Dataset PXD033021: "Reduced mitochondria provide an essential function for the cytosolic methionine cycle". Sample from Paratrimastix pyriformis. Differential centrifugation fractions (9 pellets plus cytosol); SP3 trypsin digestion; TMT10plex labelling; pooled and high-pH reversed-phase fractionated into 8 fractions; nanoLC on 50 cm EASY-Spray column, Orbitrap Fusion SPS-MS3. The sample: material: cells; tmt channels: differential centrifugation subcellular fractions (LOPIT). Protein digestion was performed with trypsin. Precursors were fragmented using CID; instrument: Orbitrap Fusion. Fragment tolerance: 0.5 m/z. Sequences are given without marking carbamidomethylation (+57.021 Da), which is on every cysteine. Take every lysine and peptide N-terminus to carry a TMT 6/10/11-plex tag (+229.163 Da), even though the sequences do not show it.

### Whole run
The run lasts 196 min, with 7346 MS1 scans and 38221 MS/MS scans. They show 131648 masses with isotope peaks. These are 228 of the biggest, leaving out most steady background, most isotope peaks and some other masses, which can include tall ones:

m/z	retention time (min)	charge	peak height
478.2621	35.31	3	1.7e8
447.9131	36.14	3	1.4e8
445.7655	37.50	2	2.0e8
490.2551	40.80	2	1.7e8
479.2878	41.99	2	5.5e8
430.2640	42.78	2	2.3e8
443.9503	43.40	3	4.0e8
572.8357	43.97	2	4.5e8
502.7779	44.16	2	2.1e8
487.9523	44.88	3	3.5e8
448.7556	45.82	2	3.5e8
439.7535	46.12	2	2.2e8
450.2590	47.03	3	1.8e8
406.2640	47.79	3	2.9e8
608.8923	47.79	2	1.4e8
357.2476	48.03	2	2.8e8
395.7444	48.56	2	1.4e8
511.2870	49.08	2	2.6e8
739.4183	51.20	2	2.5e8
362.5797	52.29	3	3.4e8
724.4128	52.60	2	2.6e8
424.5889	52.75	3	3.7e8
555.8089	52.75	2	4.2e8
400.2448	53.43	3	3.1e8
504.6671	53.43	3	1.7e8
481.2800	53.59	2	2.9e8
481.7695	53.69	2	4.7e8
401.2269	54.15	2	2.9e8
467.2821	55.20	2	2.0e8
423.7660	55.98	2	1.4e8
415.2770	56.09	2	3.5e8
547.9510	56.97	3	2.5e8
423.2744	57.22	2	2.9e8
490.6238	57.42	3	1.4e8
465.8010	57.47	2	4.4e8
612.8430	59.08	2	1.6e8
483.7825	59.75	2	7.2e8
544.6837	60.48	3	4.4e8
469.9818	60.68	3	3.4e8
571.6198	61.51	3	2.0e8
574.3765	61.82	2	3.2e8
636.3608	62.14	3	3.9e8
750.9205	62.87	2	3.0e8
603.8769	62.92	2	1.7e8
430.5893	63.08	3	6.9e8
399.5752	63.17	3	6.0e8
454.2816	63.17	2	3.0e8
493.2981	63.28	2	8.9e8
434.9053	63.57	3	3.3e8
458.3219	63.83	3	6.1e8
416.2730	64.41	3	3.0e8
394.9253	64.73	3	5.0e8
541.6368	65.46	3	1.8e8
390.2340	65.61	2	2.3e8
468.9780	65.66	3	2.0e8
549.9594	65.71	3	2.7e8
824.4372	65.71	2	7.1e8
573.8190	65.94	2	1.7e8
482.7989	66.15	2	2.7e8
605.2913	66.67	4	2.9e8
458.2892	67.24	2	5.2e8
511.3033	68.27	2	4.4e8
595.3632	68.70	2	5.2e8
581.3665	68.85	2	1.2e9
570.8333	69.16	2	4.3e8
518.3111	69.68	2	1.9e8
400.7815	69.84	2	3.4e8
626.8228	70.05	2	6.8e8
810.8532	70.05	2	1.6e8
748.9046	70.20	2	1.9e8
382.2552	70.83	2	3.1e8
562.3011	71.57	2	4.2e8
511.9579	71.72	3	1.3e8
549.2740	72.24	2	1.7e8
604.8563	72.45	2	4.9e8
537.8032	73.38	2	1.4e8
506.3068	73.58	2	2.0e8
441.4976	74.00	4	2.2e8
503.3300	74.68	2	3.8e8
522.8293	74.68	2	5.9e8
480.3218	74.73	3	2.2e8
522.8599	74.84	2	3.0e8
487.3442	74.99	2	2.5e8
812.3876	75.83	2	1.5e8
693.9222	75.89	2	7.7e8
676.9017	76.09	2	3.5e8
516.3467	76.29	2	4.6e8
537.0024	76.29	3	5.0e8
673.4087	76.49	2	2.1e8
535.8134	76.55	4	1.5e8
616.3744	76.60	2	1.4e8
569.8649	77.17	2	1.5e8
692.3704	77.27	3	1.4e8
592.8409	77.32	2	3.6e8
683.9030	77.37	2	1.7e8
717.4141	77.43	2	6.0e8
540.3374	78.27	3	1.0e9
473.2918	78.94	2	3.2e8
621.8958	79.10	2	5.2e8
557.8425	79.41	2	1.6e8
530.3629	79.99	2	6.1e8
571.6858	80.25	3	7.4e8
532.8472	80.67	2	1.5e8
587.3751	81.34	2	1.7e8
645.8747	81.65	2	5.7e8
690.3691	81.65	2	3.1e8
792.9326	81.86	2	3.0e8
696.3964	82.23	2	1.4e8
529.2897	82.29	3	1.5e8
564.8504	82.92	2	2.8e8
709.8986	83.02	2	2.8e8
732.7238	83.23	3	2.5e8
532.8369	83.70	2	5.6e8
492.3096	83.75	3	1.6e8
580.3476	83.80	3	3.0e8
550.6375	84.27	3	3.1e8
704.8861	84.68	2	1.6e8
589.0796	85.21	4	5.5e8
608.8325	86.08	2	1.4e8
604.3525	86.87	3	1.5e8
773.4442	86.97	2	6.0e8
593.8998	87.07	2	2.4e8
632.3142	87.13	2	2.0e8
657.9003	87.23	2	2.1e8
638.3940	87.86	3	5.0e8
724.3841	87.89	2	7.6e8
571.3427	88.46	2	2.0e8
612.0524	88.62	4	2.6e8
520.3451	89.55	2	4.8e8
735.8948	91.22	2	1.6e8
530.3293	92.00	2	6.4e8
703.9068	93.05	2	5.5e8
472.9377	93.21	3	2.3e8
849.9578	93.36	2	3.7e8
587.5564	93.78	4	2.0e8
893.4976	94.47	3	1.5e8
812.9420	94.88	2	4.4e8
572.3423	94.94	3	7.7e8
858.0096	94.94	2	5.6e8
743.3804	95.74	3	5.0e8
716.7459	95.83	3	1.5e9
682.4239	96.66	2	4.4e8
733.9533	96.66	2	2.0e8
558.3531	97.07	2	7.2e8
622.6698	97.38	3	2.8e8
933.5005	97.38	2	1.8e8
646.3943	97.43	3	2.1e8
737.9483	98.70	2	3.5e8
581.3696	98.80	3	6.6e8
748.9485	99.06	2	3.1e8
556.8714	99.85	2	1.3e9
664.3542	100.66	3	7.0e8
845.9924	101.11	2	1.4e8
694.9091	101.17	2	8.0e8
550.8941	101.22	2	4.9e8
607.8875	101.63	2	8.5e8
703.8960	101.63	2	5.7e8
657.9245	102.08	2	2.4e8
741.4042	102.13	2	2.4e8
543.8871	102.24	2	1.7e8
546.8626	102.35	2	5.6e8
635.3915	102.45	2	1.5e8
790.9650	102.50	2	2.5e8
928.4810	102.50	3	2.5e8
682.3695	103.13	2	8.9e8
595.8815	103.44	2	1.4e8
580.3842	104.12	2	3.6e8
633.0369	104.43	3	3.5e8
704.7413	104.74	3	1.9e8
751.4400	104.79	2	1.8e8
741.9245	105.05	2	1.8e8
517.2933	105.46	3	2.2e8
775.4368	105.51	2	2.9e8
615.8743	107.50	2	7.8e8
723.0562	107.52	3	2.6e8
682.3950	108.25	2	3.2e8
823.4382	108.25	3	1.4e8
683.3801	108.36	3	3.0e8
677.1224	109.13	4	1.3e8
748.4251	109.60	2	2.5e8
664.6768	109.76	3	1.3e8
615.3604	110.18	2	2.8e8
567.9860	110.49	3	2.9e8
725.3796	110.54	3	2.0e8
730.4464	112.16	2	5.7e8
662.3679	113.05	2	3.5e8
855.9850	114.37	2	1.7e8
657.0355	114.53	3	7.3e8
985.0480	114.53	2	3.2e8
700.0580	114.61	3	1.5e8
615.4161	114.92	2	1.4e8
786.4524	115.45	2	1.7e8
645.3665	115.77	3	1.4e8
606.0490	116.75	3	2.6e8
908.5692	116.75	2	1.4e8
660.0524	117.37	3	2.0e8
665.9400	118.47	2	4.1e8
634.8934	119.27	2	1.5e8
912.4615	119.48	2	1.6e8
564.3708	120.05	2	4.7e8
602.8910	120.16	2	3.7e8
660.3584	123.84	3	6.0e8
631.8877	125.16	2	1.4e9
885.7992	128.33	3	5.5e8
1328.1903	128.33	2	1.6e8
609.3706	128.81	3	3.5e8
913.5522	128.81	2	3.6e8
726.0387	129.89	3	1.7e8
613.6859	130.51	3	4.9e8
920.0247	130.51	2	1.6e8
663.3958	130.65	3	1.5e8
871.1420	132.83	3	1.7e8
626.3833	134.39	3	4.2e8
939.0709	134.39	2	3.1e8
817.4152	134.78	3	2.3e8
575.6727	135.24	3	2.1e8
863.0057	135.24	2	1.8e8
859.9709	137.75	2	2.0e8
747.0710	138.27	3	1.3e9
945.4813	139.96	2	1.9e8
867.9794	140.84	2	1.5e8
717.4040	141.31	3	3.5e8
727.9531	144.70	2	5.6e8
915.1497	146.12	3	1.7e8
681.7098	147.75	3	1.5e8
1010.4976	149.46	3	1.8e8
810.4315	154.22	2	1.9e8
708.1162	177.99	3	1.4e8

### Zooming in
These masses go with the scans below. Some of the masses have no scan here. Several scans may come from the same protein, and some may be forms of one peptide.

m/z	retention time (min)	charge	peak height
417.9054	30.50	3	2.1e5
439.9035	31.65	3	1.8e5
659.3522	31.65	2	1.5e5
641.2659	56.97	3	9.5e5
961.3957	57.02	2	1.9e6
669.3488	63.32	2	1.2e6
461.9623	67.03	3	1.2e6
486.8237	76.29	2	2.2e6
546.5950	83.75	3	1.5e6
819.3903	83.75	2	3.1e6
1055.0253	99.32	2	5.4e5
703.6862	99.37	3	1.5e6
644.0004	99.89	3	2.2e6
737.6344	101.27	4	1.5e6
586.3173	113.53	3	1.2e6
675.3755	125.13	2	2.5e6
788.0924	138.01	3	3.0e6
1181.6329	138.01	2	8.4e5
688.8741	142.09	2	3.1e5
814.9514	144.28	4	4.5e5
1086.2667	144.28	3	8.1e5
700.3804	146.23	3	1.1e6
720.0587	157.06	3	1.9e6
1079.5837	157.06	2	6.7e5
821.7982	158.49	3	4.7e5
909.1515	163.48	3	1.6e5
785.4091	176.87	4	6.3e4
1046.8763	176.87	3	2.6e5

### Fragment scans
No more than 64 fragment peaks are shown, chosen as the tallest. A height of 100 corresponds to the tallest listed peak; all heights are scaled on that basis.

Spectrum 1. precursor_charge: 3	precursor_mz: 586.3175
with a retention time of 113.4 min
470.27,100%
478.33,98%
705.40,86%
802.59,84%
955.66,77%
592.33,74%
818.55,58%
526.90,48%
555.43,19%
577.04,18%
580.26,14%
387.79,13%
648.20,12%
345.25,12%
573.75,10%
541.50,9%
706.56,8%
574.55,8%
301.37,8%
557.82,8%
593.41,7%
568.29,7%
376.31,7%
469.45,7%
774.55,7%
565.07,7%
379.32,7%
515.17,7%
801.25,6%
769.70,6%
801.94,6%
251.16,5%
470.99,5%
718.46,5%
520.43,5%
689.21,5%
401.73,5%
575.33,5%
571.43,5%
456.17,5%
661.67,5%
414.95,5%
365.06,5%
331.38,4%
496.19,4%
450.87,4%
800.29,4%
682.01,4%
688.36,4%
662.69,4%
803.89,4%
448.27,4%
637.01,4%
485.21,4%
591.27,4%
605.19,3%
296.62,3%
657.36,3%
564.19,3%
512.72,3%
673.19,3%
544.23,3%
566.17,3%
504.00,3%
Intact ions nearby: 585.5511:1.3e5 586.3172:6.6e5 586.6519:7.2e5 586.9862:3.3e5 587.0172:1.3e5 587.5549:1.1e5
Assignments: y3 at 485.21; y4 at 648.20; y5 at 705.40; y6 at 818.55; y7 at 955.66; b1 at 331.38; b3 at 592.33; b4²⁺ at 345.25; b5 at 802.59; b6²⁺ at 470.27; b7²⁺ at 526.90; b8²⁺ at 555.43; b9²⁺ at 637.01; b10²⁺ at 718.46; b2 or y7²⁺ at 478.33; b3+i at 593.41; y5+i at 706.56
Peptide: TFNPIHLGYYFR [0.99]
Source protein: Deoxyribonuclease II family protein (PAPYR_2179, A0ABQ8UXV4)

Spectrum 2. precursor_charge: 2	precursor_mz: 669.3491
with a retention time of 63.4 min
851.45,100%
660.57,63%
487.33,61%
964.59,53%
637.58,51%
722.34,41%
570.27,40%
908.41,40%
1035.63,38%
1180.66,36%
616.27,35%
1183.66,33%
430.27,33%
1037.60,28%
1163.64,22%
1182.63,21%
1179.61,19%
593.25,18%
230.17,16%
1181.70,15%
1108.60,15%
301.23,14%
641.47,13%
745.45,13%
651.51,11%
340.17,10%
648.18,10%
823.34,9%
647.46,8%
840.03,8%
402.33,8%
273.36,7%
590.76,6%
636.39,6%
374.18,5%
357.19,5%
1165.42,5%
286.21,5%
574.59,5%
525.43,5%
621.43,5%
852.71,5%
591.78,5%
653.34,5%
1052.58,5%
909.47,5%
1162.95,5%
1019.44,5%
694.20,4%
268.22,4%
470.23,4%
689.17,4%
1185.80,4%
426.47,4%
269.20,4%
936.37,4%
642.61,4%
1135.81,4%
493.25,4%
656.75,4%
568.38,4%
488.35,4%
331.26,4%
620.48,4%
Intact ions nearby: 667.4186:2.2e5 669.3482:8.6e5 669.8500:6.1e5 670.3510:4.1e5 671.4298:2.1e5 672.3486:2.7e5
Assignments: y3 at 374.18; y4 at 487.33; y5 at 616.27; y6 at 745.45; b3 at 593.25; b4 at 722.34; b5 at 851.45; b6 at 964.59; b8 at 1163.64; y3-NH3 at 357.19; y4-NH3 at 470.23; a5 at 823.34; parent-H2O²⁺ at 660.57; y4+i at 488.35
Peptide: SFEEELQAR [0.95]
Source protein: Dual adapter for phosphotyrosine and 3-phosphotyrosine and 3-phosphoinositide (PAPYR_9614, A0ABQ8UAL9)

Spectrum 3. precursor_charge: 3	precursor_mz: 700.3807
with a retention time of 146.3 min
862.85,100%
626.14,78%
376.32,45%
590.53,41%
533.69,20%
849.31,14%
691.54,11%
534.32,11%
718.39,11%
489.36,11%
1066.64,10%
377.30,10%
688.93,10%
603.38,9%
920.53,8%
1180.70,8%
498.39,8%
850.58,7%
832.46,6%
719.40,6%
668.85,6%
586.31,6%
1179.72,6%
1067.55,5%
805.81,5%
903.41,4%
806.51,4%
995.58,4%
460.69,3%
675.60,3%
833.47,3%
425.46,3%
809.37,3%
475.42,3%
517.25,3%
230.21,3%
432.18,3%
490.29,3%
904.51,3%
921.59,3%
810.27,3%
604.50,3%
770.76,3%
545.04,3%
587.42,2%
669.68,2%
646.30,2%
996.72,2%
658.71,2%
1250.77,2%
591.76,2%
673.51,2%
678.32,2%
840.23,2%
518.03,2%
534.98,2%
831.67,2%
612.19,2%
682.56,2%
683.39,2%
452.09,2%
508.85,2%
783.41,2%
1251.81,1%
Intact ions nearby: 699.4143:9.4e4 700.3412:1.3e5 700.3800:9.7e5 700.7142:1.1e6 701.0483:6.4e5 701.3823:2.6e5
Assignments: y1 at 376.32; y2 at 489.36; y3 at 603.38; y4 at 718.39; y5 at 849.31; y6 at 920.53; b4 at 646.30; b5 at 809.37; b6 at 995.58; b7 at 1066.64; b7²⁺ at 533.69; b8 at 1179.72; b8²⁺ at 590.53; b9 at 1250.77; b9²⁺ at 626.14; b10²⁺ at 691.54; b12²⁺ at 805.81; b13²⁺ at 862.85; y5-NH3 at 832.46; y1+i at 377.30; y2+i at 490.29; y3+i at 604.50; y4+i at 719.40; y5-NH3+i at 833.47; y6+i at 921.59; b6+i at 996.72; b7+i at 1067.55; b9+i at 1251.81
Peptide: ISDTYWAIAMDNIK [0.99]
Source protein: Cathepsin D (PAPYR_3404, A0ABQ8US88)

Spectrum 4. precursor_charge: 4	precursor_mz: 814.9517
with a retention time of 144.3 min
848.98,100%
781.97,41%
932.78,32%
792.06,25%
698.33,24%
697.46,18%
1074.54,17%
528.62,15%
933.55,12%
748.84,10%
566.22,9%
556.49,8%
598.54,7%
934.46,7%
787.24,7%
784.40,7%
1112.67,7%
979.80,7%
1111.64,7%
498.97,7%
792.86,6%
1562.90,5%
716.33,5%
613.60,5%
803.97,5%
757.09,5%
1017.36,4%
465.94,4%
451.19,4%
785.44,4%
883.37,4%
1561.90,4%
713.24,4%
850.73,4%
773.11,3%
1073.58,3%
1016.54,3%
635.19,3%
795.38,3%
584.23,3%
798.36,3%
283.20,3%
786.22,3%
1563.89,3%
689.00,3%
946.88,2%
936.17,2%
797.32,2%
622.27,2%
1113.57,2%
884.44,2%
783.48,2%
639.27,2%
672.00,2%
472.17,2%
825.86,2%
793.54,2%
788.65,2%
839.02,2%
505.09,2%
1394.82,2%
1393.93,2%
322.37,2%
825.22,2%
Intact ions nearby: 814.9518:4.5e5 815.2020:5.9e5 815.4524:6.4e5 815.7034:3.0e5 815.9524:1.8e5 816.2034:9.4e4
Assignments: y4 at 584.23; y5 at 713.24; y6 at 784.40; y7 at 883.37; y9 at 1111.64; y9²⁺ at 556.49; y12²⁺ at 697.46; y14 at 1561.90; b4²⁺ at 465.94; b11²⁺ at 792.06; b12²⁺ at 848.98; b14²⁺ at 932.78; b16²⁺ at 1016.54; b17²⁺ at 1073.58; y4-H2O at 566.22; y6+i at 785.44; y7+i at 884.44
Peptide: LDKDPQIGSVAIPAPANPMVAEYVFR [0.99]
Source protein: Growth hormone-regulated TBC protein 1 (PAPYR_4765, A0ABQ8UJ36)

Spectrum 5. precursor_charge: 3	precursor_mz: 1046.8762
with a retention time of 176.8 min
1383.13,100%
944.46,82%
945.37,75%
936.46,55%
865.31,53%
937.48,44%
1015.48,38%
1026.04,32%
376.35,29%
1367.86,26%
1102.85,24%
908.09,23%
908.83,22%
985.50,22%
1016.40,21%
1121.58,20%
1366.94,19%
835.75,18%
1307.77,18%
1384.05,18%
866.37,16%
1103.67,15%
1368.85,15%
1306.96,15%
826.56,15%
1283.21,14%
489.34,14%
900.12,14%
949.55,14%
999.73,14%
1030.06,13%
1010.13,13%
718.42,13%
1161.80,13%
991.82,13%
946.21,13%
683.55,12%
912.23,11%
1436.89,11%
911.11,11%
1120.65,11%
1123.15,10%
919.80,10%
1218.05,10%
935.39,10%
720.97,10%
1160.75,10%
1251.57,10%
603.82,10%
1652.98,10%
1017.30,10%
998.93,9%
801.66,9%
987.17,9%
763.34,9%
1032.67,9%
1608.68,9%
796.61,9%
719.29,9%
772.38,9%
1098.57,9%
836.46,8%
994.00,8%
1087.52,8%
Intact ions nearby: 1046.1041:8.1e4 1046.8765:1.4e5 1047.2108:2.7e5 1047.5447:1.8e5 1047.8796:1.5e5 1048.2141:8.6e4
Compared with scan 3, this peptide measures about 1039.49 Da heavier. Shared peaks include scan 3's y1, y2 and y4.
Assignments: y1 at 376.35; y2 at 489.34; y4 at 718.42; y5 at 865.31; y6 at 936.46; y8 at 1120.65; y9 at 1306.96; y17²⁺ at 1098.57; b6 at 944.46; b10 at 1366.94; b13²⁺ at 835.75; b15²⁺ at 1010.13; y7-NH3 at 1032.67; b5-H2O at 763.34; b13-H2O²⁺ at 826.56; b14-H2O²⁺ at 908.09; a7 at 1015.48; y5+i at 866.37
Peptide: STDFTYVPLISDTYWAIAM[+15.9949]DNIK [0.99]
Source protein: Cathepsin D (PAPYR_3404, A0ABQ8US88)

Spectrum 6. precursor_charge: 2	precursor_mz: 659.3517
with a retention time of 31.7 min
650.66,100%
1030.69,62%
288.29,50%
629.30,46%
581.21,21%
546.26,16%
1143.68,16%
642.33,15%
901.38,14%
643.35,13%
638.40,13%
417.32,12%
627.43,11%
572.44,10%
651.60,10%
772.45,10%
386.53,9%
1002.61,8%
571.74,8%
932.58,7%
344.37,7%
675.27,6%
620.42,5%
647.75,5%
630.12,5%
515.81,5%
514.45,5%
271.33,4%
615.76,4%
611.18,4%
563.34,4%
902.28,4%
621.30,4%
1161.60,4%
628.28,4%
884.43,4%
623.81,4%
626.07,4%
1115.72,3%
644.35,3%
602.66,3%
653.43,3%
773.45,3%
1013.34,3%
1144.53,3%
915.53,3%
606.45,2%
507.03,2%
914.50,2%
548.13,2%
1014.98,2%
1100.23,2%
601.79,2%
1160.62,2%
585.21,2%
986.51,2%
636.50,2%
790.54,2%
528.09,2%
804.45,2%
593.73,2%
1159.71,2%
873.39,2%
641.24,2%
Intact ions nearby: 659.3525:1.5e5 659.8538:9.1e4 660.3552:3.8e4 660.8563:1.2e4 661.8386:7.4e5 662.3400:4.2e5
Assignments: y2 at 288.29; y3 at 417.32; y4 at 546.26; y5 at 675.27; y6 at 804.45; y7 at 932.58; b1 at 386.53; b2 at 514.45; b4 at 772.45; b5 at 901.38; b6 at 1030.69; b7 at 1143.68; b7²⁺ at 572.44; y2-NH3 at 271.33; y7-H2O at 914.50; y7-NH3 at 915.53; b5-NH3 at 884.43; a6 at 1002.61; parent-H2O²⁺ at 650.66; b4+i at 773.45; b5+i at 902.28; b7+i at 1144.53
Peptide: RQEEEELR [0.99]
Source protein: Ubiquitin-like domain-containing protein (PAPYR_2229, A0ABQ8US81)

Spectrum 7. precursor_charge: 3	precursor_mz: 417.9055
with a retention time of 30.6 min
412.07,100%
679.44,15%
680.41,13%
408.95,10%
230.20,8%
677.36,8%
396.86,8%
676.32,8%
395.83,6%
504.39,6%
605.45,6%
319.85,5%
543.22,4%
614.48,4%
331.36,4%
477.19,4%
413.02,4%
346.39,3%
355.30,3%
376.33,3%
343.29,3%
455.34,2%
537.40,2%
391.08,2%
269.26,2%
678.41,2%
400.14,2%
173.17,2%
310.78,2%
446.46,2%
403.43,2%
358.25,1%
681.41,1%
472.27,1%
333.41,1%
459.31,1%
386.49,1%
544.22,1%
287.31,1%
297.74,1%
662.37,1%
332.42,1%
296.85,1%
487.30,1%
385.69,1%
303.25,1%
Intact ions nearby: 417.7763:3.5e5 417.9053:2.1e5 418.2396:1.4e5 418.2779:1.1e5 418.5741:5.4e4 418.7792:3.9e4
Assignments: y3 at 343.29; y5 at 543.22; y6 at 614.48; b3 at 537.40; b3²⁺ at 269.26; b4²⁺ at 319.85; b5²⁺ at 355.30; b6²⁺ at 391.08; parent-H2O³⁺ at 412.07; y5+i at 544.22
Peptide: VAHTAAEPAR [0.95]
Source protein: Emopamil-binding protein (PAPYR_9597, A0ABQ8UDK0)

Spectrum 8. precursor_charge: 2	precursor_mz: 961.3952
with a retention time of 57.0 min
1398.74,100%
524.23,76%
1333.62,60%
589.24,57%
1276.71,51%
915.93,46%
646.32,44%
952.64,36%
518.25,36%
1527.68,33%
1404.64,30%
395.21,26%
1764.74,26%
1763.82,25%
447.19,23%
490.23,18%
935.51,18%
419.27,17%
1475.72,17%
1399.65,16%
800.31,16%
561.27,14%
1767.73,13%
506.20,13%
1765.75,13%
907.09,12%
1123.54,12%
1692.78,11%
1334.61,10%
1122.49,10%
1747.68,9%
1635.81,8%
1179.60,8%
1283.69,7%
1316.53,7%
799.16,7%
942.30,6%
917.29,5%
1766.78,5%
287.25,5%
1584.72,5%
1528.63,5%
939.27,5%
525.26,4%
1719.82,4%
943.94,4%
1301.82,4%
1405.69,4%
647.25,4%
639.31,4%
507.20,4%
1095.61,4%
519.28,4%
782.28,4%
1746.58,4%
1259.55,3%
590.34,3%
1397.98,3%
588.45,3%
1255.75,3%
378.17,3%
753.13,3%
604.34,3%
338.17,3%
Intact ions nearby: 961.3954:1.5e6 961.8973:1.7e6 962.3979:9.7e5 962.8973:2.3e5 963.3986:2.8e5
Assignments: y2 at 338.17; y3 at 395.21; y4 at 524.23; y5 at 639.31; y6 at 799.16; y8 at 1122.49; y9 at 1179.60; y10 at 1276.71; y11 at 1333.62; y12 at 1404.64; y13 at 1475.72; y14 at 1635.81; b1 at 287.25; b2 at 447.19; b3 at 518.25; b4 at 589.24; b5 at 646.32; b7 at 800.31; b9 at 1123.54; b10 at 1283.69; b11 at 1398.74; b12 at 1527.68; b13 at 1584.72; b14 at 1747.68; y3-NH3 at 378.17; y4-H2O at 506.20; y7-NH3 at 942.30; y10-NH3 at 1259.55; y11-NH3 at 1316.53; a2 at 419.27; a3 at 490.23; a4 at 561.27; a8 at 935.51; a9 at 1095.61; a14 at 1719.82; parent-H2O²⁺ at 952.64; b3+i at 519.28; y4+i at 525.26; b5+i at 647.25; y11+i at 1334.61; b11+i at 1399.65; y12+i at 1405.69; b12+i at 1528.63
Peptide: GCAAGPGYCCDEGYR [0.99]
Source protein: Uncharacterized protein (PAPYR_3500, A0ABQ8UUQ0)

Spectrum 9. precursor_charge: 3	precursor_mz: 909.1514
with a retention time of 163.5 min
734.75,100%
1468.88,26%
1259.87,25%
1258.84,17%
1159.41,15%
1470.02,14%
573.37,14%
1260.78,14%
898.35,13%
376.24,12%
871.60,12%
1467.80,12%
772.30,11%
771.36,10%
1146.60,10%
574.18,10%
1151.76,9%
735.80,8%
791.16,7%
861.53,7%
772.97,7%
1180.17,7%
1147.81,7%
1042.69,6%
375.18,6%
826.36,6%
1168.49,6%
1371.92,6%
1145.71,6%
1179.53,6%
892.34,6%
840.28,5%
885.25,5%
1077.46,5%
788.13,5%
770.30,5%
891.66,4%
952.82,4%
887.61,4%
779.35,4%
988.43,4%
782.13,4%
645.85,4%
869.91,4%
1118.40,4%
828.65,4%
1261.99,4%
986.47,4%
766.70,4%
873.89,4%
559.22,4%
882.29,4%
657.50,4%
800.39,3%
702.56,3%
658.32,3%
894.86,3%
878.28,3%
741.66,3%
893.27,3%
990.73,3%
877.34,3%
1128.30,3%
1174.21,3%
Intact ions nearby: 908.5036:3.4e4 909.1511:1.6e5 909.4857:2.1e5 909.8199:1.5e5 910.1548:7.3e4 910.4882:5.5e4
Assignments: y6 at 702.56; y8 at 986.47; y12 at 1467.80; y12²⁺ at 734.75; y13²⁺ at 791.16; b3 at 559.22; b5 at 771.36; b8 at 1145.71; b8²⁺ at 573.37; b9 at 1258.84
Peptide: LTDVLMNELPPTWFHLYGPPR [0.85]
Source protein: Growth hormone-regulated TBC protein 1 (PAPYR_4765, A0ABQ8UJ36)

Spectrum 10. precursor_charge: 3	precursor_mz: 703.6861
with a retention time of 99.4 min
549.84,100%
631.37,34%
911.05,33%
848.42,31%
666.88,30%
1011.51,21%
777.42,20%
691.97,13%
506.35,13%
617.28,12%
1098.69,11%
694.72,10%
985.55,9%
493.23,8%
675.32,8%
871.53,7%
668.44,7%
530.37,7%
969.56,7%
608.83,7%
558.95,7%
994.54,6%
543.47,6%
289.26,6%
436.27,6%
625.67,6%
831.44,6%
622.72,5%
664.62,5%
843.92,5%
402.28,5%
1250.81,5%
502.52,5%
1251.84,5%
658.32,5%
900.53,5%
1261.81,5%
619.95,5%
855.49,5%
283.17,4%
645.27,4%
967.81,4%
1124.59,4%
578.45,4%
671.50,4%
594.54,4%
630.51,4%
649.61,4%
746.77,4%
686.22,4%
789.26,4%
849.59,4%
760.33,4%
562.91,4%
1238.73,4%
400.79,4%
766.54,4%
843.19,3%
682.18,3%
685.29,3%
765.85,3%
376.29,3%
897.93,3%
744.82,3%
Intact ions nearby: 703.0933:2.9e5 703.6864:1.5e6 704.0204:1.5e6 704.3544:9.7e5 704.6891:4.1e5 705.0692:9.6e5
Assignments: y2 at 289.26; y3 at 402.28; y4 at 530.37; y5 at 617.28; y6 at 777.42; y7 at 848.42; y8 at 1011.51; y8²⁺ at 506.35; y9 at 1124.59; y9²⁺ at 562.91; y10 at 1238.73; y10²⁺ at 619.95; b3 at 543.47; b6 at 871.53; b7 at 985.55; b7²⁺ at 493.23; b8 at 1098.69; b8²⁺ at 549.84; b9 at 1261.81; b9²⁺ at 631.37; b10²⁺ at 666.88; b14²⁺ at 911.05; y7-NH3 at 831.44; y8-NH3 at 994.54; y7+i at 849.59
Peptide: ALECPANLYACSQLNR [0.99]
Source protein: Uncharacterized protein (PAPYR_3500, A0ABQ8UUQ0)

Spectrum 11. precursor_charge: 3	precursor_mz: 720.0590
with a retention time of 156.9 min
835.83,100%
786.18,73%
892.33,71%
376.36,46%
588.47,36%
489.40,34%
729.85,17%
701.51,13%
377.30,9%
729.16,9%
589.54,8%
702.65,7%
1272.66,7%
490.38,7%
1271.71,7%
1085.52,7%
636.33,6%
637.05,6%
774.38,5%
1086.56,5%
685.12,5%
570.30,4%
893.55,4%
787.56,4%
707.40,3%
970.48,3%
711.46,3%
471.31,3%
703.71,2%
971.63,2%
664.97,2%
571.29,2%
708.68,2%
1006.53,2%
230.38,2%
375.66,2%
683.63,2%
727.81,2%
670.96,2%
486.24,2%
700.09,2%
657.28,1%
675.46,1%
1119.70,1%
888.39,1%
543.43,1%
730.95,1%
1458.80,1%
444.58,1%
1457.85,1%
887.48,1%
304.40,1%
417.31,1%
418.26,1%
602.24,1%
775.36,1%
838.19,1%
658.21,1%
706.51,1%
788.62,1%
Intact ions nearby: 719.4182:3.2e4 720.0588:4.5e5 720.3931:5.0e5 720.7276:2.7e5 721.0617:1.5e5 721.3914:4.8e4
Assignments: y1 at 376.36; y2 at 489.40; y3 at 588.47; y4 at 701.51; b5 at 774.38; b7 at 970.48; b8 at 1085.52; b9 at 1271.71; b9²⁺ at 636.33; b10²⁺ at 729.16; b11²⁺ at 786.18; b12²⁺ at 835.83; b13²⁺ at 892.33; y2-H2O at 471.31; y1+i at 377.30; y2+i at 490.38; y3+i at 589.54; y4+i at 702.65; b5+i at 775.36; b8+i at 1086.56
Peptide: NEEGDPVDWWIVLK [0.99]
Source protein: Deoxyribonuclease II family protein (PAPYR_2179, A0ABQ8UXV4)

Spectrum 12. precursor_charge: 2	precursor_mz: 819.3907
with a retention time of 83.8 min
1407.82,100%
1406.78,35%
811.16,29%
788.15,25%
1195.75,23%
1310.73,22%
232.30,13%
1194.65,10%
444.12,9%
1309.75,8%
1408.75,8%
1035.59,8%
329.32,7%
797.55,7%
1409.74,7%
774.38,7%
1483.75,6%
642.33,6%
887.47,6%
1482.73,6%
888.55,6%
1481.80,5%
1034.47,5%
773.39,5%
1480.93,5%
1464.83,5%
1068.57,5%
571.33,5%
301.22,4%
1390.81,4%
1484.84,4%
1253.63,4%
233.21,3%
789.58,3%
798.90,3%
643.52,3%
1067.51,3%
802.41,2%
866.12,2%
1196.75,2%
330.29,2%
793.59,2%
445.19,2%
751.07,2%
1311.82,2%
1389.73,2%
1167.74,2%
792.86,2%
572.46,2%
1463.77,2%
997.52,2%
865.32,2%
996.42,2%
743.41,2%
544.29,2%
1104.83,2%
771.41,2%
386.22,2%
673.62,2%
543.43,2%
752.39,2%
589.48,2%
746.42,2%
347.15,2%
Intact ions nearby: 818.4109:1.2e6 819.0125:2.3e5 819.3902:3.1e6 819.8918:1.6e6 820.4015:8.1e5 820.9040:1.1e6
Assignments: y2 at 232.30; y3 at 347.15; y4 at 444.12; y9 at 1067.51; y10 at 1195.75; y12 at 1309.75; b4 at 571.33; b5 at 642.33; b6 at 773.39; b7 at 887.47; b8 at 1034.47; b9 at 1194.65; b11 at 1406.78; b12 at 1463.77; b11-NH3 at 1389.73; a1 at 301.22; y4+i at 445.19; b4+i at 572.46; b5+i at 643.52; y10+i at 1196.75
Peptide: VGGQAMNFCPN[+0.9840]GR [0.99]
Source protein: Cathepsin D (PAPYR_3404, A0ABQ8US88)

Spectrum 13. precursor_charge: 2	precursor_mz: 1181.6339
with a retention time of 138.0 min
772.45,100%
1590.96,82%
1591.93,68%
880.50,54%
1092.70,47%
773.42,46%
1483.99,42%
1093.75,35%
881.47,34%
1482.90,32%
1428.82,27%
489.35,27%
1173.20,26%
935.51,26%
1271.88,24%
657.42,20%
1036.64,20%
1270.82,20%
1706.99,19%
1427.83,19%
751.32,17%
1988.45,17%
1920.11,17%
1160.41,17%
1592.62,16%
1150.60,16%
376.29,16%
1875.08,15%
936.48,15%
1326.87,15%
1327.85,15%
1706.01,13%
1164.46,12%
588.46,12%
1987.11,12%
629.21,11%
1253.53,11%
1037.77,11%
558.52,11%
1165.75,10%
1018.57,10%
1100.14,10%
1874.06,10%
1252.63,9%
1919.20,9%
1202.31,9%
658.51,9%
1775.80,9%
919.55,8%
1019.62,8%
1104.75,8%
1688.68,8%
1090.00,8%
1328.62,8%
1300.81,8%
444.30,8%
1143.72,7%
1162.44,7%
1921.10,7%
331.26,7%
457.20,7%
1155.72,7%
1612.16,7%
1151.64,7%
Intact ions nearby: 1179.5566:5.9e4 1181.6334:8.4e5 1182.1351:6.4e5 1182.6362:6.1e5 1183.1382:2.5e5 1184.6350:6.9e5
Assignments: y1 at 376.29; y2 at 489.35; y3 at 588.46; y5 at 880.50; y7 at 1092.70; y9 at 1326.87; y10 at 1427.83; y11 at 1590.96; y12 at 1706.01; y15 at 1919.20; b1 at 331.26; b2 at 444.30; b4 at 558.52; b5 at 657.42; b6 at 772.45; b7 at 935.51; b8 at 1036.64; b10 at 1270.82; b12 at 1482.90; b15 at 1874.06; b16 at 1987.11; b8-H2O at 1018.57; b10-H2O at 1252.63; a9 at 1155.72; b5+i at 658.51; b6+i at 773.42; y5+i at 881.47; b7+i at 936.48; b8-H2O+i at 1019.62; b8+i at 1037.77; y7+i at 1093.75; y9+i at 1327.85; y11+i at 1591.93
Peptide: TIGGVDYTFSPDEYVLK [0.99]
Source protein: Cathepsin D (PAPYR_3404, A0ABQ8US88)

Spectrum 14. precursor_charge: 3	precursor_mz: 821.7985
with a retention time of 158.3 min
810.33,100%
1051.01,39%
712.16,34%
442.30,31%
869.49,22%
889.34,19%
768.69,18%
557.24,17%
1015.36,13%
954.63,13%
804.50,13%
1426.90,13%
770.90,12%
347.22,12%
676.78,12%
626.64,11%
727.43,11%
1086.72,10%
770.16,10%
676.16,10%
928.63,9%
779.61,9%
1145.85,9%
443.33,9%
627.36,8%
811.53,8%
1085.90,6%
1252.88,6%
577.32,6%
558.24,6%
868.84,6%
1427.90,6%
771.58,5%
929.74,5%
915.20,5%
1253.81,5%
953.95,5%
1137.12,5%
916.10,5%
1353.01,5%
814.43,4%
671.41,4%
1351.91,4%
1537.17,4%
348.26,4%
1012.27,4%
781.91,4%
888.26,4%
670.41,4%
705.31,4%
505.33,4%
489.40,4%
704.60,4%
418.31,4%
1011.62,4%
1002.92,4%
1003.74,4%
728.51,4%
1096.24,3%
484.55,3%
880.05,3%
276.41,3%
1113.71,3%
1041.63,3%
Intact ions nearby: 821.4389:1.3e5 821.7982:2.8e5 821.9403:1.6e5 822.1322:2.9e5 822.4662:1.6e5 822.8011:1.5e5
Assignments: y4 at 442.30; y5 at 557.24; y6 at 670.41; y7 at 727.43; y8 at 814.43; y9 at 928.63; y10 at 1041.63; b11 at 1252.88; b11²⁺ at 626.64; b12 at 1351.91; b12²⁺ at 676.78; b13²⁺ at 712.16; b14²⁺ at 768.69; b19²⁺ at 1011.62; b20-H2O²⁺ at 1051.01; b21-H2O²⁺ at 1086.72; y18²⁺ or b16²⁺ at 869.49; y4+i at 443.33; y5+i at 558.24; y7+i at 728.51; y9+i at 929.74; b11+i at 1253.81; b12+i at 1353.01
Peptide: GQPLTGAIDAVVALNSGLDPAVR [0.90]
Source protein: Ubiquitin-activating enzyme E1 1 (PAPYR_7230, A0ABQ8UG07)

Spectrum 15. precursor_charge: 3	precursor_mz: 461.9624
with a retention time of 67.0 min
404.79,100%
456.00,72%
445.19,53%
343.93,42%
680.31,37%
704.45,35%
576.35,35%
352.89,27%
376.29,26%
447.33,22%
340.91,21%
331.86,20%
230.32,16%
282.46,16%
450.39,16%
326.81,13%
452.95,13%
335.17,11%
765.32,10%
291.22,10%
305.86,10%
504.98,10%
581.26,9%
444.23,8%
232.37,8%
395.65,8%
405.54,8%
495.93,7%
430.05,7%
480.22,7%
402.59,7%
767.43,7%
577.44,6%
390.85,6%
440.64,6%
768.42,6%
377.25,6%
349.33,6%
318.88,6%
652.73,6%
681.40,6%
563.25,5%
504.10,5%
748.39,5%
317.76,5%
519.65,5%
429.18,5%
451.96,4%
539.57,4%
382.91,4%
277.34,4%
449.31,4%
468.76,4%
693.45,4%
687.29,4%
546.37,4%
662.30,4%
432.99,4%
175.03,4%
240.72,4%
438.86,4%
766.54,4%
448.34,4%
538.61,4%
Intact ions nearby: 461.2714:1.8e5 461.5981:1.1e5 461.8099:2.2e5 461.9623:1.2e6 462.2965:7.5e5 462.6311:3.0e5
Assignments: y1 at 376.29; y3 at 576.35; y4 at 704.45; y4²⁺ at 352.89; y6²⁺ at 452.95; b2 at 480.22; b3 at 581.26; b3²⁺ at 291.22; b4 at 680.31; b4²⁺ at 340.91; b5²⁺ at 404.79; b7²⁺ at 504.98; b4-H2O²⁺ at 331.86; y6-NH3²⁺ or y6-H2O²⁺ at 444.23; parent-H2O³⁺ at 456.00; y1+i at 377.25; y3+i at 577.44; b4+i at 681.40
Peptide: LHTVQLSK [0.98]
Source protein: Cathepsin D (PAPYR_3404, A0ABQ8US88)

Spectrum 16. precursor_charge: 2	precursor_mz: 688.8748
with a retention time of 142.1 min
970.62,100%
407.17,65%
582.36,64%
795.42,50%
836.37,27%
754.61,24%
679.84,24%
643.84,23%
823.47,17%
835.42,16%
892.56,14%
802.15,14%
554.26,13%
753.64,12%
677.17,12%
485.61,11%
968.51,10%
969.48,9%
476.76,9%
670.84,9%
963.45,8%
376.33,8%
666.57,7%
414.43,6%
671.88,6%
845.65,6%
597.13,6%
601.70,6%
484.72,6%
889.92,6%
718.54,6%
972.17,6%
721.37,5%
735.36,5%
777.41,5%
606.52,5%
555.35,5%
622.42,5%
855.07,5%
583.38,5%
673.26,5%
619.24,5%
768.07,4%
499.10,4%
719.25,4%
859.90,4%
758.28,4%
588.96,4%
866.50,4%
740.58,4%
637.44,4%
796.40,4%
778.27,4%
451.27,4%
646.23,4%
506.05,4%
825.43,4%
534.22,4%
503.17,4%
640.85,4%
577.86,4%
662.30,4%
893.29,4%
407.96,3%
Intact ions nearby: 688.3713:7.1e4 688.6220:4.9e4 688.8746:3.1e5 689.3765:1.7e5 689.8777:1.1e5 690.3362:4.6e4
Assignments: y4 at 407.17; y5 at 554.26; y8 at 795.42; y9 at 866.50; y10 at 963.45; b2 at 414.43; b4 at 582.36; b7 at 823.47; b8 at 970.62; y8-H2O at 777.41; b6-H2O at 718.54; parent-H2O²⁺ at 679.84; y5+i at 555.35; b4+i at 583.38; y8+i at 796.40
Peptide: ALPAPGSFPSGF [0.99]
Source protein: Ubiquitin-activating enzyme E1 1 (PAPYR_7230, A0ABQ8UG07)

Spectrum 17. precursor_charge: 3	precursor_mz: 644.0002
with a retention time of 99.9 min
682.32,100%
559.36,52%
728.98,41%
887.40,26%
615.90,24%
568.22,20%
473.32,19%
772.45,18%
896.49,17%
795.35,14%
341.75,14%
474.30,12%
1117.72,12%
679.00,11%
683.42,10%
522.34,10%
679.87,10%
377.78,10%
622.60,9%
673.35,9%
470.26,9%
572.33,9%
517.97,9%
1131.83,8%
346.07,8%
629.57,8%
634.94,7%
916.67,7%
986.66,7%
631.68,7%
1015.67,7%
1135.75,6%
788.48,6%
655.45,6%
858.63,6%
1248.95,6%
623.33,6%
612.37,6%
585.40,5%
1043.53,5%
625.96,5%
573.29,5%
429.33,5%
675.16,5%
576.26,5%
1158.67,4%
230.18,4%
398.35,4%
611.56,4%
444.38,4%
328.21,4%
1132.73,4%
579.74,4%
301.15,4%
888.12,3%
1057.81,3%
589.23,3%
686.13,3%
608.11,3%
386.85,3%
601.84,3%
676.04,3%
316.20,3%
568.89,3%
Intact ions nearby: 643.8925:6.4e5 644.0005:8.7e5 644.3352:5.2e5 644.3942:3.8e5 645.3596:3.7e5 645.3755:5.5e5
Assignments: y4 at 470.26; y5 at 585.40; y6 at 682.32; y6²⁺ at 341.75; y7 at 795.35; y7²⁺ at 398.35; y8 at 896.49; y9 at 1043.53; y9²⁺ at 522.34; y10 at 1158.67; y10²⁺ at 579.74; y13²⁺ at 728.98; b3 at 473.32; b4 at 572.33; b5 at 673.35; b6 at 772.45; b7 at 887.40; b8²⁺ at 517.97; b5-H2O at 655.45; b9-H2O²⁺ at 559.36; b10-H2O²⁺ at 615.90; y5-NH3 or b9²⁺ at 568.22; y6+i at 683.42
Peptide: GADVTVDFTLPDGTHR [0.99]
Source protein: Ubiquitin-like domain-containing protein (PAPYR_2229, A0ABQ8US81)

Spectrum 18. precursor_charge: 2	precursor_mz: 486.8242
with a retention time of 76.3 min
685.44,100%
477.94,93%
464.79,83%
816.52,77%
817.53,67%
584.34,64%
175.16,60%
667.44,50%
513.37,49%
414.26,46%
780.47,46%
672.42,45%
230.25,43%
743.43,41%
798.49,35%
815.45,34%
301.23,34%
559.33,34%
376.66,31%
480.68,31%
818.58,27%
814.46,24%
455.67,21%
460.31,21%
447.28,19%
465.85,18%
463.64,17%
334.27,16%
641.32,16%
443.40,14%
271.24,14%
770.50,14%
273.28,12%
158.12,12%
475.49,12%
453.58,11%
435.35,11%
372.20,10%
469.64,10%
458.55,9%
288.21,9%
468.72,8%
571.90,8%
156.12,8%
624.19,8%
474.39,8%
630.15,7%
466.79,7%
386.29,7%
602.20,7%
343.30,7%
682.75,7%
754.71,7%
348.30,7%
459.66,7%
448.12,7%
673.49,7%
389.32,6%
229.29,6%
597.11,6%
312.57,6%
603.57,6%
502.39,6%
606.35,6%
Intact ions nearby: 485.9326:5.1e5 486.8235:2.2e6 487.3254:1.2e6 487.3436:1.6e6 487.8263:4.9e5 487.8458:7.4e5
Assignments: y1 at 175.16; y2 at 288.21; y3 at 389.32; y4 at 460.31; y5 at 559.33; y6 at 672.42; b1 at 301.23; b2 at 414.26; b3 at 513.37; b4 at 584.34; b5 at 685.44; b6 at 798.49; y1-NH3 at 158.12; y3-NH3 at 372.20; b5-H2O at 667.44; b6-H2O at 780.47; a1 at 273.28; a2 at 386.29; a6 at 770.50; y2-NH3 or y5-H2O²⁺ at 271.24; parent-H2O²⁺ at 477.94; y6+i at 673.49
Peptide: ALVATLR [0.45] / ALVATIR [0.45]
These differ only by I and L, which have the same mass.
Source protein: Ubiquitin-activating enzyme E1 1 (PAPYR_7230, A0ABQ8UG07)

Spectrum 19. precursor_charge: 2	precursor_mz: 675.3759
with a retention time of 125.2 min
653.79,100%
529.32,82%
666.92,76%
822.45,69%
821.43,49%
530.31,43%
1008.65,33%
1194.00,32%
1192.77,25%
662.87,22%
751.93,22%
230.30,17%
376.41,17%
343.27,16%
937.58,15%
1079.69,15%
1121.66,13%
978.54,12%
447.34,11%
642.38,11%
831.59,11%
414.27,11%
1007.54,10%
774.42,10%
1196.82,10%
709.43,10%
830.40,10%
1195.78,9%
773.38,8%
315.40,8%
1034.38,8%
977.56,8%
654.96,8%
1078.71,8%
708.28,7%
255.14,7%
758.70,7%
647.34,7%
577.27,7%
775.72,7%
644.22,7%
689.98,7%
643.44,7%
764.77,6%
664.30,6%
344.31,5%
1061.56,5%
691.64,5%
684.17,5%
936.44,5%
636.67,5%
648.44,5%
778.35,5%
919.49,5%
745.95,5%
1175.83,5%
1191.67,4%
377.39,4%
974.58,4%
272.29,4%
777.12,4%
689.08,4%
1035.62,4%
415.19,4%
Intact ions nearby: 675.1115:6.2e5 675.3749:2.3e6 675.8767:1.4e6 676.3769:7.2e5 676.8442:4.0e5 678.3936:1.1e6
Assignments: y2 at 272.29; y5 at 577.27; y6 at 708.28; y7 at 821.43; y8 at 936.44; y9 at 1007.54; b1 at 343.27; b2 at 414.27; b3 at 529.32; b4 at 642.38; b5 at 773.38; b6 at 830.40; b7 at 977.56; b8 at 1078.71; y2-NH3 at 255.14; y8-NH3 at 919.49; b8-NH3 at 1061.56; a1 at 315.40; b2+i at 415.19
Peptide: LADIMGFTPR [0.99]
Source protein: Growth hormone-regulated TBC protein 1 (PAPYR_4765, A0ABQ8UJ36)

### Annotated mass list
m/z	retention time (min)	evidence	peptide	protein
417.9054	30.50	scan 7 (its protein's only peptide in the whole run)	VAHTAAEPAR	Emopamil-binding protein (A0ABQ8UDK0) (rests on one peptide)
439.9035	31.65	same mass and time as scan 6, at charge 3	RQEEEELR	Ubiquitin-like domain-containing protein (A0ABQ8US81)
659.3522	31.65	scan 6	RQEEEELR	Ubiquitin-like domain-containing protein (A0ABQ8US81)
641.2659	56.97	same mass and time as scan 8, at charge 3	GCAAGPGYCCDEGYR	Uncharacterized protein (A0ABQ8UUQ0)
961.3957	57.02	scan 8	GCAAGPGYCCDEGYR	Uncharacterized protein (A0ABQ8UUQ0)
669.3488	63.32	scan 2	SFEEELQAR	Dual adapter for phosphotyrosine and 3-phosphotyrosine and 3-phosphoinositide (A0ABQ8UAL9)
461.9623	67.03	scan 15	LHTVQLSK	Cathepsin D (A0ABQ8US88)
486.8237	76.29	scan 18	ALVATLR (I or L uncertain)	Ubiquitin-activating enzyme E1 1 (A0ABQ8UG07)
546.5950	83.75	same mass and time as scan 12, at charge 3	VGGQAMNFCPN[+0.9840]GR	Cathepsin D (A0ABQ8US88)
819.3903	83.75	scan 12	VGGQAMNFCPN[+0.9840]GR	Cathepsin D (A0ABQ8US88)
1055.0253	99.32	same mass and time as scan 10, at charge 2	ALECPANLYACSQLNR	Uncharacterized protein (A0ABQ8UUQ0)
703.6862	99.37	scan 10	ALECPANLYACSQLNR	Uncharacterized protein (A0ABQ8UUQ0)
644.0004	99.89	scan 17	GADVTVDFTLPDGTHR	Ubiquitin-like domain-containing protein (A0ABQ8US81)
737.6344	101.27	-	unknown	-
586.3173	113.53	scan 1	TFNPIHLGYYFR	Deoxyribonuclease II family protein (A0ABQ8UXV4)
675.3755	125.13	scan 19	LADIMGFTPR	Growth hormone-regulated TBC protein 1 (A0ABQ8UJ36)
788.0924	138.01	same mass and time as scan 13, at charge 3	TIGGVDYTFSPDEYVLK	Cathepsin D (A0ABQ8US88)
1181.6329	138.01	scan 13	TIGGVDYTFSPDEYVLK	Cathepsin D (A0ABQ8US88)
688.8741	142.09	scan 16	ALPAPGSFPSGF	Ubiquitin-activating enzyme E1 1 (A0ABQ8UG07)
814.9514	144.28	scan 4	LDKDPQIGSVAIPAPANPMVAEYVFR	Growth hormone-regulated TBC protein 1 (A0ABQ8UJ36)
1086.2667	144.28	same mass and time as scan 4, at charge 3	LDKDPQIGSVAIPAPANPMVAEYVFR	Growth hormone-regulated TBC protein 1 (A0ABQ8UJ36)
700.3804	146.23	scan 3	ISDTYWAIAMDNIK	Cathepsin D (A0ABQ8US88)
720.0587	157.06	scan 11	NEEGDPVDWWIVLK	Deoxyribonuclease II family protein (A0ABQ8UXV4)
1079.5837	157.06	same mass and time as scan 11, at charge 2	NEEGDPVDWWIVLK	Deoxyribonuclease II family protein (A0ABQ8UXV4)
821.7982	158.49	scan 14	GQPLTGAIDAVVALNSGLDPAVR	Ubiquitin-activating enzyme E1 1 (A0ABQ8UG07)
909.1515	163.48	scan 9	LTDVLMNELPPTWFHLYGPPR	Growth hormone-regulated TBC protein 1 (A0ABQ8UJ36)
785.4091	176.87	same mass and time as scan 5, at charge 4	STDFTYVPLISDTYWAIAM[+15.9949]DNIK	Cathepsin D (A0ABQ8US88)
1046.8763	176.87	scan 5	STDFTYVPLISDTYWAIAM[+15.9949]DNIK	Cathepsin D (A0ABQ8US88)

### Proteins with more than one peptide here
- Scans 1 and 11: 2 peptides of Deoxyribonuclease II family protein (PAPYR_2179, A0ABQ8UXV4). These scans cover residues 307-320 and 423-434 of its 633 residues.
- Scans 3, 5, 12, 13 and 15: 5 peptides of Cathepsin D (PAPYR_3404, A0ABQ8US88). These scans cover residues 1316-1323, 1518-1553 and 1597-1613 of its 1668 residues.
- Scans 4, 9 and 19: 3 peptides of Growth hormone-regulated TBC protein 1 (PAPYR_4765, A0ABQ8UJ36). These scans cover residues 280-300, 337-362 and 446-455 of its 1229 residues.
- Scans 6 and 17: 2 peptides of Ubiquitin-like domain-containing protein (PAPYR_2229, A0ABQ8US81). These scans cover residues 63-86 of its 147 residues.
- Scans 8 and 10: 2 peptides of Uncharacterized protein (PAPYR_3500, A0ABQ8UUQ0). These scans cover residues 14-29 and 57-71 of its 265 residues.
- Scans 14, 16 and 18: 3 peptides of Ubiquitin-activating enzyme E1 1 (PAPYR_7230, A0ABQ8UG07). These scans cover residues 282-304, 634-640 and 764-775 of its 1047 residues.